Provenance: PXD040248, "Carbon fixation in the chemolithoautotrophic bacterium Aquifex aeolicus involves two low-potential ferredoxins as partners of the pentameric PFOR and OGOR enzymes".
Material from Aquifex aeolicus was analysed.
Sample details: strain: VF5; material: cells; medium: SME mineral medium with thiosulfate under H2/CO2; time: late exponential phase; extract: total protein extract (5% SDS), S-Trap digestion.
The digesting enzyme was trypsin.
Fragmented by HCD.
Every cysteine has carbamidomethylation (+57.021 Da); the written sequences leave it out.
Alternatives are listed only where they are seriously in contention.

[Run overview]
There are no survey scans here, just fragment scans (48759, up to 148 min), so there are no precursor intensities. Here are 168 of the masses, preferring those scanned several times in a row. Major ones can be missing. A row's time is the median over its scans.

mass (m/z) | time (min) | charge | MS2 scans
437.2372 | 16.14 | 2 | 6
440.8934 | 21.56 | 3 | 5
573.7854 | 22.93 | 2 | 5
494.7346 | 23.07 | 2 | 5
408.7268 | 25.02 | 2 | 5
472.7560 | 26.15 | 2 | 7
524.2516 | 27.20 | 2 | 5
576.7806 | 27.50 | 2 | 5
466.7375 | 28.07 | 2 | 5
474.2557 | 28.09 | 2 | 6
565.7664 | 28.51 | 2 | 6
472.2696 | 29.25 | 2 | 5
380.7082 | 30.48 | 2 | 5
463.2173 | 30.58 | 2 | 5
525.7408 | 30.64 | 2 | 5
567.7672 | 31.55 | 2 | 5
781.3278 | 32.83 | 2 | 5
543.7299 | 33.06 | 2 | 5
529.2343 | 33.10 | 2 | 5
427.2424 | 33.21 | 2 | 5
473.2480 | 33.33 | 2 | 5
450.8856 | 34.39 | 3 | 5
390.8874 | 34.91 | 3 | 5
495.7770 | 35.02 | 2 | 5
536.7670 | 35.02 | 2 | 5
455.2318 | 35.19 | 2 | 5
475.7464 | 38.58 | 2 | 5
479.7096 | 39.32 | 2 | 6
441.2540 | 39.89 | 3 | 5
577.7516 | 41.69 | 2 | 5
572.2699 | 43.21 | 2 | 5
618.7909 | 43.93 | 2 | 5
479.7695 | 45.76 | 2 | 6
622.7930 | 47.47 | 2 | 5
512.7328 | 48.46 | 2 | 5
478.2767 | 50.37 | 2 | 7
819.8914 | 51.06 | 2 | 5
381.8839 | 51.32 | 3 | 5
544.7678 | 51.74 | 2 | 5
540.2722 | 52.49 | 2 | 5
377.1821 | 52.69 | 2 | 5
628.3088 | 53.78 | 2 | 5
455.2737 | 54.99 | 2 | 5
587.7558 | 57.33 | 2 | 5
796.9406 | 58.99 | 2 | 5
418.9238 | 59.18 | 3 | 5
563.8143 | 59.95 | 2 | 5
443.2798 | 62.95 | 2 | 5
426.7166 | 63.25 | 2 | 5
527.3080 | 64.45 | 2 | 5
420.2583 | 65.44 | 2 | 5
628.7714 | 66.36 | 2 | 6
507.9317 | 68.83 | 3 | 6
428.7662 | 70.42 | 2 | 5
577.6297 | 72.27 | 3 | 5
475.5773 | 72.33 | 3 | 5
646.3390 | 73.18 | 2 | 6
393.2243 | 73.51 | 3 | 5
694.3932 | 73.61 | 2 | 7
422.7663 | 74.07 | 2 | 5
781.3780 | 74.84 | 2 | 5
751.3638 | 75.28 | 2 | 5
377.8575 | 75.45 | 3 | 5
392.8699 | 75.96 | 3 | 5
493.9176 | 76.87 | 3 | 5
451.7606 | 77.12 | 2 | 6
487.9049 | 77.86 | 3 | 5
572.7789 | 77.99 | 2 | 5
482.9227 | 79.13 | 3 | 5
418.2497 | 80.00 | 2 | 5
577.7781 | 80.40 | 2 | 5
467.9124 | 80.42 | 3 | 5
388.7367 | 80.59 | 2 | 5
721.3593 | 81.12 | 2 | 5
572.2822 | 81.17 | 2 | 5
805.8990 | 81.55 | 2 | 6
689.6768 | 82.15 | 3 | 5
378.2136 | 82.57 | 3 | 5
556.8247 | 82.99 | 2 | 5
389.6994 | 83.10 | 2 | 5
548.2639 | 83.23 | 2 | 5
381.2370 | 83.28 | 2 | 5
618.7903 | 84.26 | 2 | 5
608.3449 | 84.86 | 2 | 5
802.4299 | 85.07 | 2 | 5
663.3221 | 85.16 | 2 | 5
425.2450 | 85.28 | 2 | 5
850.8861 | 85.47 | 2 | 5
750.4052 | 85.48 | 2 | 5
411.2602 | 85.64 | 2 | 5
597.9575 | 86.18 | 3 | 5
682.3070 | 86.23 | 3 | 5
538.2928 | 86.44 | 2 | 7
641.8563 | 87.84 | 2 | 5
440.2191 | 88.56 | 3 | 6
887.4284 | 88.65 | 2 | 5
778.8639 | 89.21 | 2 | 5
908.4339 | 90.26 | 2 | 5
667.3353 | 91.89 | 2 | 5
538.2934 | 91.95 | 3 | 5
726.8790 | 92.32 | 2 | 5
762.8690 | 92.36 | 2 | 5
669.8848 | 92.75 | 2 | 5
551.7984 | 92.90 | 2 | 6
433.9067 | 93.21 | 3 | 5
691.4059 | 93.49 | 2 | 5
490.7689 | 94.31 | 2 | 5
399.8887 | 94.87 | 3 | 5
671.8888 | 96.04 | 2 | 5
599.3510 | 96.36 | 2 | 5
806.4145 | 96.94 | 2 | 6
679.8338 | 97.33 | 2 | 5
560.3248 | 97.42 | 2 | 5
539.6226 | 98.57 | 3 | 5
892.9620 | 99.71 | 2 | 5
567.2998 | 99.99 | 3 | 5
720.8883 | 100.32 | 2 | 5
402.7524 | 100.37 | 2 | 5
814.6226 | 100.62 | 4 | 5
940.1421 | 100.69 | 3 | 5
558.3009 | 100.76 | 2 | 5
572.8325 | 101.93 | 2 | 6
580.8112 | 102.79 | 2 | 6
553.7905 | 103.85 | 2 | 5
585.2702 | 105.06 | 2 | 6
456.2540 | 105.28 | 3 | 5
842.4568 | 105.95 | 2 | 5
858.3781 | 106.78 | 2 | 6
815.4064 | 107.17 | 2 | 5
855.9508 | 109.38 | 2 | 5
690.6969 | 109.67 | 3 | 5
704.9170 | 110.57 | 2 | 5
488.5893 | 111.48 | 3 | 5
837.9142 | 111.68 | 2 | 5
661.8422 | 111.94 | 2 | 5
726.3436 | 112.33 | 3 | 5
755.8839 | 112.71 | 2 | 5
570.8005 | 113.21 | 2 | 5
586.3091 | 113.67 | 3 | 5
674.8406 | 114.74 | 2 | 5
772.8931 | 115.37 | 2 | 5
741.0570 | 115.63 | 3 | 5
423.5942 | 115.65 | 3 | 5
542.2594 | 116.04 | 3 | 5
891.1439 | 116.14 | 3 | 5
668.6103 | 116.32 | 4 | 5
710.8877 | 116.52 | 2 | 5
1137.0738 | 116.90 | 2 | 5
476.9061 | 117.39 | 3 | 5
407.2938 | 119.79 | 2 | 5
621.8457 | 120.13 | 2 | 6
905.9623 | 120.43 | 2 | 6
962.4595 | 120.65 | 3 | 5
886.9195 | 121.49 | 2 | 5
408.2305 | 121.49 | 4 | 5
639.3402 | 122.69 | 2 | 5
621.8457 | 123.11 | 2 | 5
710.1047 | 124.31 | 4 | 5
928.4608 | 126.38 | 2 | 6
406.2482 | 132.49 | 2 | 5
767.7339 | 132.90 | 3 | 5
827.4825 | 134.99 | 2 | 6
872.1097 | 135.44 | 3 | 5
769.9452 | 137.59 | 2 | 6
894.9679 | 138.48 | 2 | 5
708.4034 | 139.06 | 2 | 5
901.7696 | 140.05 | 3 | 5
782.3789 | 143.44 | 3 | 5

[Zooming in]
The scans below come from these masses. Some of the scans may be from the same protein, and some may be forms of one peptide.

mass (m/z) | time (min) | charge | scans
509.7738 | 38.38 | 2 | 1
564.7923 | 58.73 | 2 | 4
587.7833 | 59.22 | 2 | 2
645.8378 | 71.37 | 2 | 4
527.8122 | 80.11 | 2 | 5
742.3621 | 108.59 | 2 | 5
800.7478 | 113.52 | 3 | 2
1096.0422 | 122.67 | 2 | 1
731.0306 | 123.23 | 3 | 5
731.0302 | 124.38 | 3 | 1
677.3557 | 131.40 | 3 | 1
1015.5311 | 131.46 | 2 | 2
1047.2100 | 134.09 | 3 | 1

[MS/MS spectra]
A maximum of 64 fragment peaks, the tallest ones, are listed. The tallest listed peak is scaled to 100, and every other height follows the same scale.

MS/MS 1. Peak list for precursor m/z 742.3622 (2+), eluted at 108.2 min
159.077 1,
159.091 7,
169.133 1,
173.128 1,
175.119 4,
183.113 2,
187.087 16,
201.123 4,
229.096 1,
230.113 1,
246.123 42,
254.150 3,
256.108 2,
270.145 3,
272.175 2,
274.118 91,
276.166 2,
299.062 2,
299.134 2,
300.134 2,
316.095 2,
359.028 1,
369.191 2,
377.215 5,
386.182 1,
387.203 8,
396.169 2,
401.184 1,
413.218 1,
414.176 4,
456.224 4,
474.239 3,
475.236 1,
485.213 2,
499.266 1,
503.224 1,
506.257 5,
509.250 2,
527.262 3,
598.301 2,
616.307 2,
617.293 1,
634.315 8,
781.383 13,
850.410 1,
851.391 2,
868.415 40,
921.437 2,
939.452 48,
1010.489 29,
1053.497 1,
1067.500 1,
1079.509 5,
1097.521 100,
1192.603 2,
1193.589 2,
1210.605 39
Annotated peaks: 159.077 int(SA); 159.091 W immonium; 173.128 int(IS-CO); 175.119 y1; 183.113 int(IS-H2O); 201.123 int(IS); 230.113 int(SAA); 246.123 a2; 256.108 b2-H2O; 274.118 b2; 276.166 y2; 369.191 b3-H2O; 377.215 y3; 387.203 b3; 456.224 b4-H2O; 474.239 b4; 506.257 y4; 527.262 b5-H2O; 598.301 b6-H2O; 616.307 b6; 617.293 y5-NH3; 634.315 y5; 781.383 y6; 850.410 b8; 851.391 y7-NH3; 868.415 y7; 921.437 y8-H2O; 939.452 y8; 1010.489 y9; 1079.509 y10-H2O; 1097.521 y10; 1192.603 y11-H2O; 1193.589 y11-NH3; 1210.605 y11
Assignment: SWISAASFQETTR
Reliability: confident
Source protein: DNA-directed RNA polymerase subunit beta' (rpoC, O67763)

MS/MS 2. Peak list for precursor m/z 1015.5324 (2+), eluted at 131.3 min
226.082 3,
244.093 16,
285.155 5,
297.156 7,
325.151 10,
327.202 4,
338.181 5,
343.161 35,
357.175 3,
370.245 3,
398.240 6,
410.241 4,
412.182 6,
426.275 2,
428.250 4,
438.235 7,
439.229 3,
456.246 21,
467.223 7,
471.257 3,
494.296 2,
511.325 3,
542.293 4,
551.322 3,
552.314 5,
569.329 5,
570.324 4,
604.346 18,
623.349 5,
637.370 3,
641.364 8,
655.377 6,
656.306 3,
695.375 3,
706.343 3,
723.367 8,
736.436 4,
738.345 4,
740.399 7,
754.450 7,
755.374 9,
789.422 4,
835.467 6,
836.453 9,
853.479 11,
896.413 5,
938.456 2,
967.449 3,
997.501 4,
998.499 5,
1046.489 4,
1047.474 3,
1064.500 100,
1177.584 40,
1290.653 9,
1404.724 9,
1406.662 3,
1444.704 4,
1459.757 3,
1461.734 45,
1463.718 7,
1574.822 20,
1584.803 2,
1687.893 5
Annotated peaks: 226.082 b2-H2O; 244.093 b2; 285.155 int(IGN); 325.151 b3-H2O; 327.202 int(NVI); 338.181 y2; 343.161 b3; 398.240 int(IIGN); 428.250 a4; 438.235 b4-H2O; 456.246 b4; 467.223 y3; 551.322 b5-H2O; 569.329 b5; 723.367 b7-NH3; 738.345 y6; 740.399 b7; 835.467 b8-H2O; 836.453 b8-NH3; 853.479 b8; 896.413 y8; 967.449 y9; 1046.489 y10-H2O; 1047.474 y10-NH3; 1064.500 y10; 1177.584 y11; 1290.653 y12; 1404.724 y13; 1444.704 y14-NH3; 1461.734 y14; 1574.822 y15; 1687.893 y16
Assignment: ENVIIGNIIPAGTGVDEYR
Reliability: confident
Source protein: DNA-directed RNA polymerase subunit beta' (rpoC, O67763)

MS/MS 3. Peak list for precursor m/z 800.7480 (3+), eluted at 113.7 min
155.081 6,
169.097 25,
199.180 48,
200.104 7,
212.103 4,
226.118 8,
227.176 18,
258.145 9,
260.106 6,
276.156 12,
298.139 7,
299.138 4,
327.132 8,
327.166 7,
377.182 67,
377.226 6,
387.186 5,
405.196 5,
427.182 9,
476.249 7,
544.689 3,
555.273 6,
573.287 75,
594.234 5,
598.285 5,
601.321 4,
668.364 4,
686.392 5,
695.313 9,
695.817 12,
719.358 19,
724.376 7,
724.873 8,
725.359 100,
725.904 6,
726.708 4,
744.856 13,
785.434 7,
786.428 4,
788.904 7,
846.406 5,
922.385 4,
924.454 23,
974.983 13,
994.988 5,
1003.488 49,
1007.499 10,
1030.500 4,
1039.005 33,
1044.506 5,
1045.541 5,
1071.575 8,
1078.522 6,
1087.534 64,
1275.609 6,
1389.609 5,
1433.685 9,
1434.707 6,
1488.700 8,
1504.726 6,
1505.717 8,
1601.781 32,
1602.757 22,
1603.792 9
Annotated peaks: 169.097 int(PA); 199.180 a2; 226.118 int(PAG); 227.176 b2; 258.145 y2-H2O; 276.156 y2; 298.139 int(PAE); 327.166 int(PAGT); 387.186 y3-H2O; 405.196 y3; 427.182 int(PAEE); 555.273 y5-H2O; 573.287 y5; 668.364 y6-H2O; 724.376 y12++; 724.873 y12++ isotope; 725.359 y20+++; 785.434 y7; 788.904 y13++; 846.406 y14++; 924.454 y16++; 974.983 y17++; 994.988 y18-NH3++; 1003.488 y18++; 1030.500 y19-NH3++; 1039.005 y19++; 1078.522 y20-H2O++; 1087.534 y20++
Assignment: IIPAGTGVDEYREVDVIPAEEK
Reliability: confident
Source protein: DNA-directed RNA polymerase subunit beta' (rpoC, O67763)

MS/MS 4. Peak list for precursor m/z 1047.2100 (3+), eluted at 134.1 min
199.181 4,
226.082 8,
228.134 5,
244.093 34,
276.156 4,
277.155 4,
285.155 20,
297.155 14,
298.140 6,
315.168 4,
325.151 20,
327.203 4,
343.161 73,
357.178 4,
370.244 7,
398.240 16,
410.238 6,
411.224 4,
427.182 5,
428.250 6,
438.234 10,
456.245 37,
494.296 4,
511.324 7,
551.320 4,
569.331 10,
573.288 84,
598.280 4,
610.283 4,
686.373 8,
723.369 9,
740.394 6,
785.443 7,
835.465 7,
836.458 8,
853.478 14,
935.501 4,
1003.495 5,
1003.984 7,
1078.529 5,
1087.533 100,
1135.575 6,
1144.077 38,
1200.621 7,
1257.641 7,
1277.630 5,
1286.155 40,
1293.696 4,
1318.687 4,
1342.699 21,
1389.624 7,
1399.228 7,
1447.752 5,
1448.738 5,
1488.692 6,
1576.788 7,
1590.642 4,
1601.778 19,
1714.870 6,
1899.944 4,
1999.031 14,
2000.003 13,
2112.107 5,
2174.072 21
Compared with scan 3, the neutral mass is about 739.39 Da heavier. Shared peaks include that scan's y2, y5, y7, y18++ and y20++.
Annotated peaks: 226.082 b2-H2O; 228.134 int(NI); 244.093 b2; 276.156 y2; 285.155 int(IGN); 298.140 int(PAE); 315.168 a3; 325.151 b3-H2O; 327.203 int(NVI); 343.161 b3; 398.240 int(IIGN); 411.224 int(IPAE); 427.182 int(PAEE); 428.250 a4; 438.234 b4-H2O; 456.245 b4; 551.320 b5-H2O; 569.331 b5; 573.288 y5; 686.373 y6; 723.369 b7-NH3; 740.394 b7; 785.443 y7; 835.465 b8-H2O; 836.458 b8-NH3; 853.478 b8; 1003.495 y18++; 1078.529 y20-H2O++; 1087.533 y20++; 1135.575 y21-NH3++; 1144.077 y21++; 1200.621 y22++; 1257.641 y23++; 1277.630 y24-NH3++; 1286.155 y24++; 1342.699 y25++; 1399.228 y26++; 1447.752 y12; 1576.788 y13; 2174.072 y20
Assignment: ENVIIGNIIPAGTGVDEYREVDVIPAEEK
Reliability: confident
Source protein: DNA-directed RNA polymerase subunit beta' (rpoC, O67763)

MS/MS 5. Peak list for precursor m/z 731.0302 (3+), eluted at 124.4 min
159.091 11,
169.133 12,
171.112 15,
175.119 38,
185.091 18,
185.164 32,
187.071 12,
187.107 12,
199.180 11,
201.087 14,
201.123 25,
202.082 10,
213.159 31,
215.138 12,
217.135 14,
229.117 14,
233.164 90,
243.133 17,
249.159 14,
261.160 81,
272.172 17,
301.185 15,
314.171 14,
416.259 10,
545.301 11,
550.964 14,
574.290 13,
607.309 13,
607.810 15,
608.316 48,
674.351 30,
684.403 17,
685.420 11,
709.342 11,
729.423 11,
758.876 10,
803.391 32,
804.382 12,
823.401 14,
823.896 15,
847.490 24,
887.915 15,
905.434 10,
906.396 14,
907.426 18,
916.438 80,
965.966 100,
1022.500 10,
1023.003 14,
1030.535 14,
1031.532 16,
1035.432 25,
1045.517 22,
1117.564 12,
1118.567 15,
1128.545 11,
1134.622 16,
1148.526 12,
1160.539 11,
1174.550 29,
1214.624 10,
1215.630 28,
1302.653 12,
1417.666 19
Annotated peaks: 175.119 y1; 185.164 int(LV-CO); 187.071 int(GE); 201.123 int(EV-CO); 213.159 int(LV); 215.138 int(EL-CO); 229.117 int(EV); 233.164 a2; 243.133 int(EL); 261.160 b2; 416.259 y3; 545.301 y4; 674.351 y5; 709.342 y11++; 758.876 y12++; 803.391 y6; 823.401 y13++; 823.896 b14++; 887.915 y14++; 907.426 y15-H2O++; 916.438 y15++; 965.966 y16++; 1022.500 y17++; 1023.003 y17++ isotope; 1045.517 y8; 1128.545 b10-H2O; 1174.550 y9; 1302.653 y10; 1417.666 y11
Assignment: FLVGEEVDKEELEEEIQR
Reliability: confident
Source protein: DNA-directed RNA polymerase subunit beta' (rpoC, O67763)

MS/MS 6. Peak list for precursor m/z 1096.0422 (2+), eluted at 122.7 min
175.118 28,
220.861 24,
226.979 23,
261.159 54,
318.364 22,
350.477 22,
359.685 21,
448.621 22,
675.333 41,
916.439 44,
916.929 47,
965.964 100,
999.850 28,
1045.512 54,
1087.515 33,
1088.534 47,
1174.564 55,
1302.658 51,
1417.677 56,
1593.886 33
Same neutral mass as scan 5, at another charge, but 2 min earlier. The peaks in common include that scan's b2, y1, y8, y9, y10, y11, y15++ and y16++.
Annotated peaks: 175.118 y1; 261.159 b2; 675.333 b6; 916.439 y15++; 965.964 y16++; 1045.512 y8; 1087.515 prec-NH3++; 1174.564 y9; 1302.658 y10; 1417.677 y11
Assignment: FLVGEEVDKEELEEEIQR
Reliability: probable
Source protein: DNA-directed RNA polymerase subunit beta' (rpoC, O67763)

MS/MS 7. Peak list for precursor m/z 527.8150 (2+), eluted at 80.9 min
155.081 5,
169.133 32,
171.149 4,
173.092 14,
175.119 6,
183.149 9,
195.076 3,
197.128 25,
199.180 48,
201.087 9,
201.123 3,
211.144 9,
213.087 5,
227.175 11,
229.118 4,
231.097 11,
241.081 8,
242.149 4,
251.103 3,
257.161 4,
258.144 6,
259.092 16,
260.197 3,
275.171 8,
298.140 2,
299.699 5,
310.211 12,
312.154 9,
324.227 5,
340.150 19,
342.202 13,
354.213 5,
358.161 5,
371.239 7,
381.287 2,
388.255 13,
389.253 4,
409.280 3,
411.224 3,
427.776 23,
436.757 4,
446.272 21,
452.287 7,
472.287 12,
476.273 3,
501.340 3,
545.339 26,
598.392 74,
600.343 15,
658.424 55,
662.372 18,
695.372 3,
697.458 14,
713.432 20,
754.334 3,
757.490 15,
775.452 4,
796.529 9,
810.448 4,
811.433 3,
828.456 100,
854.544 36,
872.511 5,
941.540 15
Annotated peaks: 173.092 a2; 175.119 y1; 201.087 b2; 298.140 b3; 310.211 int(PVL); 371.239 y3-H2O; 389.253 y3; 409.280 int(PVLV); 427.776 y8++; 446.272 y4; 545.339 y5; 658.424 y6; 757.490 y7; 854.544 y8
Assignment: AEPVLVGITR
Reliability: confident
Source protein: DNA-directed RNA polymerase subunit beta' (rpoC, O67763)
Likely interfering peptide: IIDLQTPVR (2+, m/z 527.82): 227.175 b2; 342.202 b3; 472.287 y4; 600.343 y5; 713.432 y6; 828.456 y7; 941.540 y8

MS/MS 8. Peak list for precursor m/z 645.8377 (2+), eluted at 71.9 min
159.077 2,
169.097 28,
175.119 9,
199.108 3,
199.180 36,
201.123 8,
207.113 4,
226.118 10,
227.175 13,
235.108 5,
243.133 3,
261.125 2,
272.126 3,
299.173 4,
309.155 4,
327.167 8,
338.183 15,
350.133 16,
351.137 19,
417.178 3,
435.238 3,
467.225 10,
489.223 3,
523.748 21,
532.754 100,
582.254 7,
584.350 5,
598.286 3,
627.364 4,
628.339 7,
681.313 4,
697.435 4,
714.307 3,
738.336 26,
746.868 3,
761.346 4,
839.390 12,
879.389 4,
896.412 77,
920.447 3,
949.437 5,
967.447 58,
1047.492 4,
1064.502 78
Against scan 2, the neutral mass is about 739.39 Da lighter. The peaks in common include that scan's y2, y3, y6, y8, y9 and y10.
Annotated peaks: 159.077 int(GT); 169.097 int(PA); 175.119 y1; 199.180 a2; 226.118 int(PAG); 227.175 b2; 272.126 int(GVD); 327.167 int(PAGT); 338.183 y2; 467.225 y3; 523.748 y10-H2O++; 532.754 y10++; 582.254 y4; 738.336 y6; 839.390 y7; 879.389 y8-NH3; 896.412 y8; 949.437 y9-H2O; 967.447 y9; 1064.502 y10
Assignment: IIPAGTGVDEYR
Reliability: confident
Source protein: DNA-directed RNA polymerase subunit beta' (rpoC, O67763)

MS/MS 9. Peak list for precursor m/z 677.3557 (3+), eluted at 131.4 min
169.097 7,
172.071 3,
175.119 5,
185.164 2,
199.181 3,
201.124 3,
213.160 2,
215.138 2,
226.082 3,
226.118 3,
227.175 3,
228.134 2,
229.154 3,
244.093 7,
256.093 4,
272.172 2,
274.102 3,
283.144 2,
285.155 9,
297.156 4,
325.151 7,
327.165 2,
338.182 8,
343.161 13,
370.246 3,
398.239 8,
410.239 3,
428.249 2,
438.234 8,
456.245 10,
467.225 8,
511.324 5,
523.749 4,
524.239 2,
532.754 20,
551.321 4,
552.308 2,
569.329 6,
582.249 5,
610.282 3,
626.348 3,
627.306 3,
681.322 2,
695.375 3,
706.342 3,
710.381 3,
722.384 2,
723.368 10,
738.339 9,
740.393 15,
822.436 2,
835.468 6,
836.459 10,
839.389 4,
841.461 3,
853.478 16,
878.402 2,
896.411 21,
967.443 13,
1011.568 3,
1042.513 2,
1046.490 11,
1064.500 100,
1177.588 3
The same neutral mass as scan 2, in a different charge state and at about the same time. The peaks in common include scan 2's b8, y2, y3, y6, y8, y9, y10 and y11.
Annotated peaks: 169.097 int(PA); 172.071 int(GN); 175.119 y1; 185.164 int(VI-CO); 199.181 int(II-CO); 213.160 int(VI); 226.082 b2-H2O; 226.118 int(PAG); 227.175 int(II); 228.134 int(NI); 244.093 b2; 285.155 int(IGN); 325.151 b3-H2O; 327.165 int(PAGT); 338.182 y2; 343.161 b3; 398.239 int(IIGN); 428.249 a4; 438.234 b4-H2O; 456.245 b4; 467.225 y3; 523.749 y10-H2O++; 524.239 y10-NH3++; 532.754 y10++; 551.321 b5-H2O; 552.308 b5-NH3; 569.329 b5; 582.249 y4; 626.348 b6; 681.322 y5; 722.384 b7-H2O; 723.368 b7-NH3; 738.339 y6; 740.393 b7; 835.468 b8-H2O; 839.389 y7; 853.478 b8; 878.402 y8-H2O; 896.411 y8; 967.443 y9; 1046.490 y10-H2O; 1064.500 y10; 1177.588 y11
Assignment: ENVIIGNIIPAGTGVDEYR
Reliability: confident
Source protein: DNA-directed RNA polymerase subunit beta' (rpoC, O67763)

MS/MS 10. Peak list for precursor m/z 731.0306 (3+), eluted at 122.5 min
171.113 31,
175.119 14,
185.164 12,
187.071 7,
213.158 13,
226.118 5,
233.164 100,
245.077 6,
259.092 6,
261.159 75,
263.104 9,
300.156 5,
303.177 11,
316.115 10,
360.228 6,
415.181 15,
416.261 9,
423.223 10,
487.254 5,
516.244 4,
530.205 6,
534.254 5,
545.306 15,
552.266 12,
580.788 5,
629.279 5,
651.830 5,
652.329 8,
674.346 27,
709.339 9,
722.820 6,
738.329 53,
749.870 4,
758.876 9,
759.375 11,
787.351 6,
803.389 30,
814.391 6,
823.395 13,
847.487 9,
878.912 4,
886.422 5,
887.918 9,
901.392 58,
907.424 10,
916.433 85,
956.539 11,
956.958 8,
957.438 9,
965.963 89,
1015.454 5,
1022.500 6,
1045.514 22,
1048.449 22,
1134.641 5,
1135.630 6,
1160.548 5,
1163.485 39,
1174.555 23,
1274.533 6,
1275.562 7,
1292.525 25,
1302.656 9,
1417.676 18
Same neutral mass as scan 6, at another charge and at about the same time. The peaks in common include that scan's b2, y1, y8, y9, y10, y11, y15++ and y16++.
Annotated peaks: 175.119 y1; 185.164 int(LV-CO); 187.071 int(GE); 213.158 int(LV); 233.164 a2; 259.092 int(EE); 261.159 b2; 303.177 y2; 316.115 int(GEE); 360.228 b3; 416.261 y3; 545.306 y4; 651.830 y10++; 652.329 y10++ isotope; 674.346 y5; 709.339 y11++; 749.870 y12-H2O++; 758.876 y12++; 759.375 b13++; 803.389 y6; 814.391 y13-H2O++; 823.395 y13++; 878.912 y14-H2O++; 887.918 y14++; 907.424 y15-H2O++; 916.433 y15++; 956.958 y16-H2O++; 965.963 y16++; 1022.500 y17++; 1045.514 y8; 1174.555 y9; 1302.656 y10; 1417.676 y11
Assignment: FLVGEEVDKEELEEEIQR
Reliability: confident
Source protein: DNA-directed RNA polymerase subunit beta' (rpoC, O67763)
Likely interfering peptide: GLEDFYGEEFEK (2+, m/z 731.82): 171.113 b2; 300.156 b3; 415.181 b4; 423.223 y3; 552.266 y4; 738.329 y6; 901.392 y7; 1163.485 y9; 1292.525 y10

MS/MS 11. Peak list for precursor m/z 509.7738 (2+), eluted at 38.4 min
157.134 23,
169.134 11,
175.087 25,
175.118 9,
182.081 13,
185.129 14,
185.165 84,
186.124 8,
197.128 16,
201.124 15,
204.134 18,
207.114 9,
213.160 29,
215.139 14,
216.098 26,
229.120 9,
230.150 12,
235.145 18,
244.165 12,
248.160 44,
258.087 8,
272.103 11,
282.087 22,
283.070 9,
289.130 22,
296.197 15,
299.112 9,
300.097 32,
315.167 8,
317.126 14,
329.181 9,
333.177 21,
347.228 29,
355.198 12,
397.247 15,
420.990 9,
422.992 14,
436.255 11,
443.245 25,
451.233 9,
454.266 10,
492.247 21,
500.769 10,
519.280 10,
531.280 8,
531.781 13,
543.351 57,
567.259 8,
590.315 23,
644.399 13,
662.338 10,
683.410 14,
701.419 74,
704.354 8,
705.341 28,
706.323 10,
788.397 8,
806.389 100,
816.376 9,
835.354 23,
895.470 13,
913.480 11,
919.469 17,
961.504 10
Annotated peaks: 185.165 a2; 186.124 y2-H2O; 204.134 y2; 213.160 b2; 296.197 b3-H2O; 315.167 y3-H2O; 333.177 y3; 451.233 y9-H2O++; 500.769 prec-H2O++; 519.280 y5; 590.315 y6; 705.341 y7; 806.389 y8; 919.469 y9
Assignment: VLTDASVEGK
Reliability: confident
Source protein: DNA-directed RNA polymerase subunit beta' (rpoC, O67763)

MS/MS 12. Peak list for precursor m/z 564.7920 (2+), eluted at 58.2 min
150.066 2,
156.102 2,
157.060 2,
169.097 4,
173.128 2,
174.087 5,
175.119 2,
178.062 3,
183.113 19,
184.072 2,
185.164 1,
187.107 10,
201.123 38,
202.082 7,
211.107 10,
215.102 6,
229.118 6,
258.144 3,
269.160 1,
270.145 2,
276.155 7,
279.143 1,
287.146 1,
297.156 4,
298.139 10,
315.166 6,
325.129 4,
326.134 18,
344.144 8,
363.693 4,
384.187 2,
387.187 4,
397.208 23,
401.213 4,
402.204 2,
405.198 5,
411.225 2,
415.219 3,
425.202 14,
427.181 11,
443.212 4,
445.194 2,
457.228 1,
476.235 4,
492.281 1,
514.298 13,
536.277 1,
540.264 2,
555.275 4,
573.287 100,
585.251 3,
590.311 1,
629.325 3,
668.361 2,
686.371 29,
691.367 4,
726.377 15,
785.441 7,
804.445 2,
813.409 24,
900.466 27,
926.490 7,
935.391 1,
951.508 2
Compared with scan 3, this peptide measures about 1271.65 Da lighter. Recurring here: that scan's y2, y3, y5 and y7.
Annotated peaks: 169.097 int(PA); 187.107 int(VD-CO); 201.123 a2; 211.107 b2-H2O; 215.102 int(VD); 229.118 b2; 258.144 y2-H2O; 276.155 y2; 287.146 y5++; 298.139 int(PAE); 326.134 b3-H2O; 344.144 b3; 387.187 y3-H2O; 405.198 y3; 411.225 int(IPAE); 415.219 a4; 425.202 b4-H2O; 427.181 int(PAEE); 443.212 b4; 476.235 y4; 555.275 y5-H2O; 573.287 y5; 668.361 y6-H2O; 686.371 y6; 785.441 y7; 900.466 y8
Assignment: EVDVIPAEEK
Reliability: confident
Source protein: DNA-directed RNA polymerase subunit beta' (rpoC, O67763)

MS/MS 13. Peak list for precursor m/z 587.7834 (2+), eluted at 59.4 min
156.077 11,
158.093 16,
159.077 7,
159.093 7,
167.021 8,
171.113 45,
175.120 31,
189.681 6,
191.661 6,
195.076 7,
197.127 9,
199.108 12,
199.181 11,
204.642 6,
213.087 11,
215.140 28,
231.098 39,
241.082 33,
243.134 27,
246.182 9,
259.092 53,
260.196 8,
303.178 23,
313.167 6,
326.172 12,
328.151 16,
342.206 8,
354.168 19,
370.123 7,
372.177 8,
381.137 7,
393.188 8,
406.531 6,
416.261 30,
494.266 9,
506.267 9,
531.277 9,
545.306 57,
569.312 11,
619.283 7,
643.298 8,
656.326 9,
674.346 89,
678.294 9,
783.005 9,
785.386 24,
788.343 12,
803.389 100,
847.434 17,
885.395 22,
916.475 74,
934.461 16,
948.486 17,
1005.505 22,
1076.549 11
Relative to scan 5, the neutral mass is about 1016.52 Da lighter. The peaks in common include scan 5's y1, y3, y4, y5 and y6.
Annotated peaks: 158.093 y1-NH3; 175.120 y1; 215.140 int(EL-CO); 231.098 a2; 241.082 b2-H2O; 243.134 int(EL); 259.092 b2; 303.178 y2; 354.168 b3-H2O; 372.177 b3; 416.261 y3; 545.306 y4; 674.346 y5; 785.386 y6-H2O; 803.389 y6; 916.475 y7
Assignment: EELEEEIQR
Reliability: confident
Source protein: DNA-directed RNA polymerase subunit beta' (rpoC, O67763)
Likely interfering peptide: VAASGANVMEVK (2+, m/z 588.31): 171.113 b2; 246.182 y2; 506.267 y4; 847.434 y8; 934.461 y9; 1005.505 y10; 1076.549 y11

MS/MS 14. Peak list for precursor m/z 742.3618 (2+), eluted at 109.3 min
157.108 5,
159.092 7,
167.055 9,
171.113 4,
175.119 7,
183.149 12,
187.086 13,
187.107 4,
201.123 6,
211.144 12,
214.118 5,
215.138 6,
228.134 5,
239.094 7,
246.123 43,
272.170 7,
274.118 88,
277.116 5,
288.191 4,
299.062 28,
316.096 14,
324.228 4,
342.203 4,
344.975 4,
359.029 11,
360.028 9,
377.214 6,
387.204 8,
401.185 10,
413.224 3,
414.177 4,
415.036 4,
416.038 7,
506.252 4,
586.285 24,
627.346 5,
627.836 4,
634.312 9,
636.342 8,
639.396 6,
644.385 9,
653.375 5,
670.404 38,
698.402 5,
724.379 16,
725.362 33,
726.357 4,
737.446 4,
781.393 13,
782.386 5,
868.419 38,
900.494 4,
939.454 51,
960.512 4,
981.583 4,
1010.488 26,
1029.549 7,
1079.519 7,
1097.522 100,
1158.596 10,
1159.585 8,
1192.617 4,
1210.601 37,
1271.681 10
Same precursor as scan 1. Shared peaks include scan 1's y4, y5, y6, y7, y8, y9, y10 and y11.
Annotated peaks: 157.108 y1-H2O; 159.092 W immonium; 175.119 y1; 201.123 int(IS); 246.123 a2; 274.118 b2; 377.214 y3; 387.204 b3; 506.252 y4; 634.312 y5; 781.393 y6; 868.419 y7; 939.454 y8; 1010.488 y9; 1079.519 y10-H2O; 1097.522 y10; 1210.601 y11
Assignment: SWISAASFQETTR
Reliability: confident
Source protein: DNA-directed RNA polymerase subunit beta' (rpoC, O67763)

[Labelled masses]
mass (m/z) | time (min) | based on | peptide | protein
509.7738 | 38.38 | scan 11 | VLTDASVEGK | rpoC
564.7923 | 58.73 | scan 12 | EVDVIPAEEK | rpoC
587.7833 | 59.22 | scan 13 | EELEEEIQR | rpoC
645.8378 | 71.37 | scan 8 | IIPAGTGVDEYR | rpoC
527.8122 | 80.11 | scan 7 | AEPVLVGITR | rpoC
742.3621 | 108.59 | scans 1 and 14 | SWISAASFQETTR | rpoC
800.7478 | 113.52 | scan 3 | IIPAGTGVDEYREVDVIPAEEK | rpoC
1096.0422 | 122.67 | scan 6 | FLVGEEVDKEELEEEIQR | rpoC
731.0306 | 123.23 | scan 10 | FLVGEEVDKEELEEEIQR | rpoC
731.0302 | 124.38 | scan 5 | FLVGEEVDKEELEEEIQR | rpoC
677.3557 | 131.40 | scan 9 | ENVIIGNIIPAGTGVDEYR | rpoC
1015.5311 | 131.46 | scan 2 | ENVIIGNIIPAGTGVDEYR | rpoC
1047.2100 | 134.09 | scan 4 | ENVIIGNIIPAGTGVDEYREVDVIPAEEK | rpoC

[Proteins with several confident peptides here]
- Scans 1, 2, 3, 4, 5, 6, 7, 8, 9, 10, 11, 12, 13 and 14: 10 peptides of DNA-directed RNA polymerase subunit beta' (rpoC, O67763). These scans cover residues 1459-1476, 1487-1496, 1503-1525 and 1534-1562 of its 1574 residues.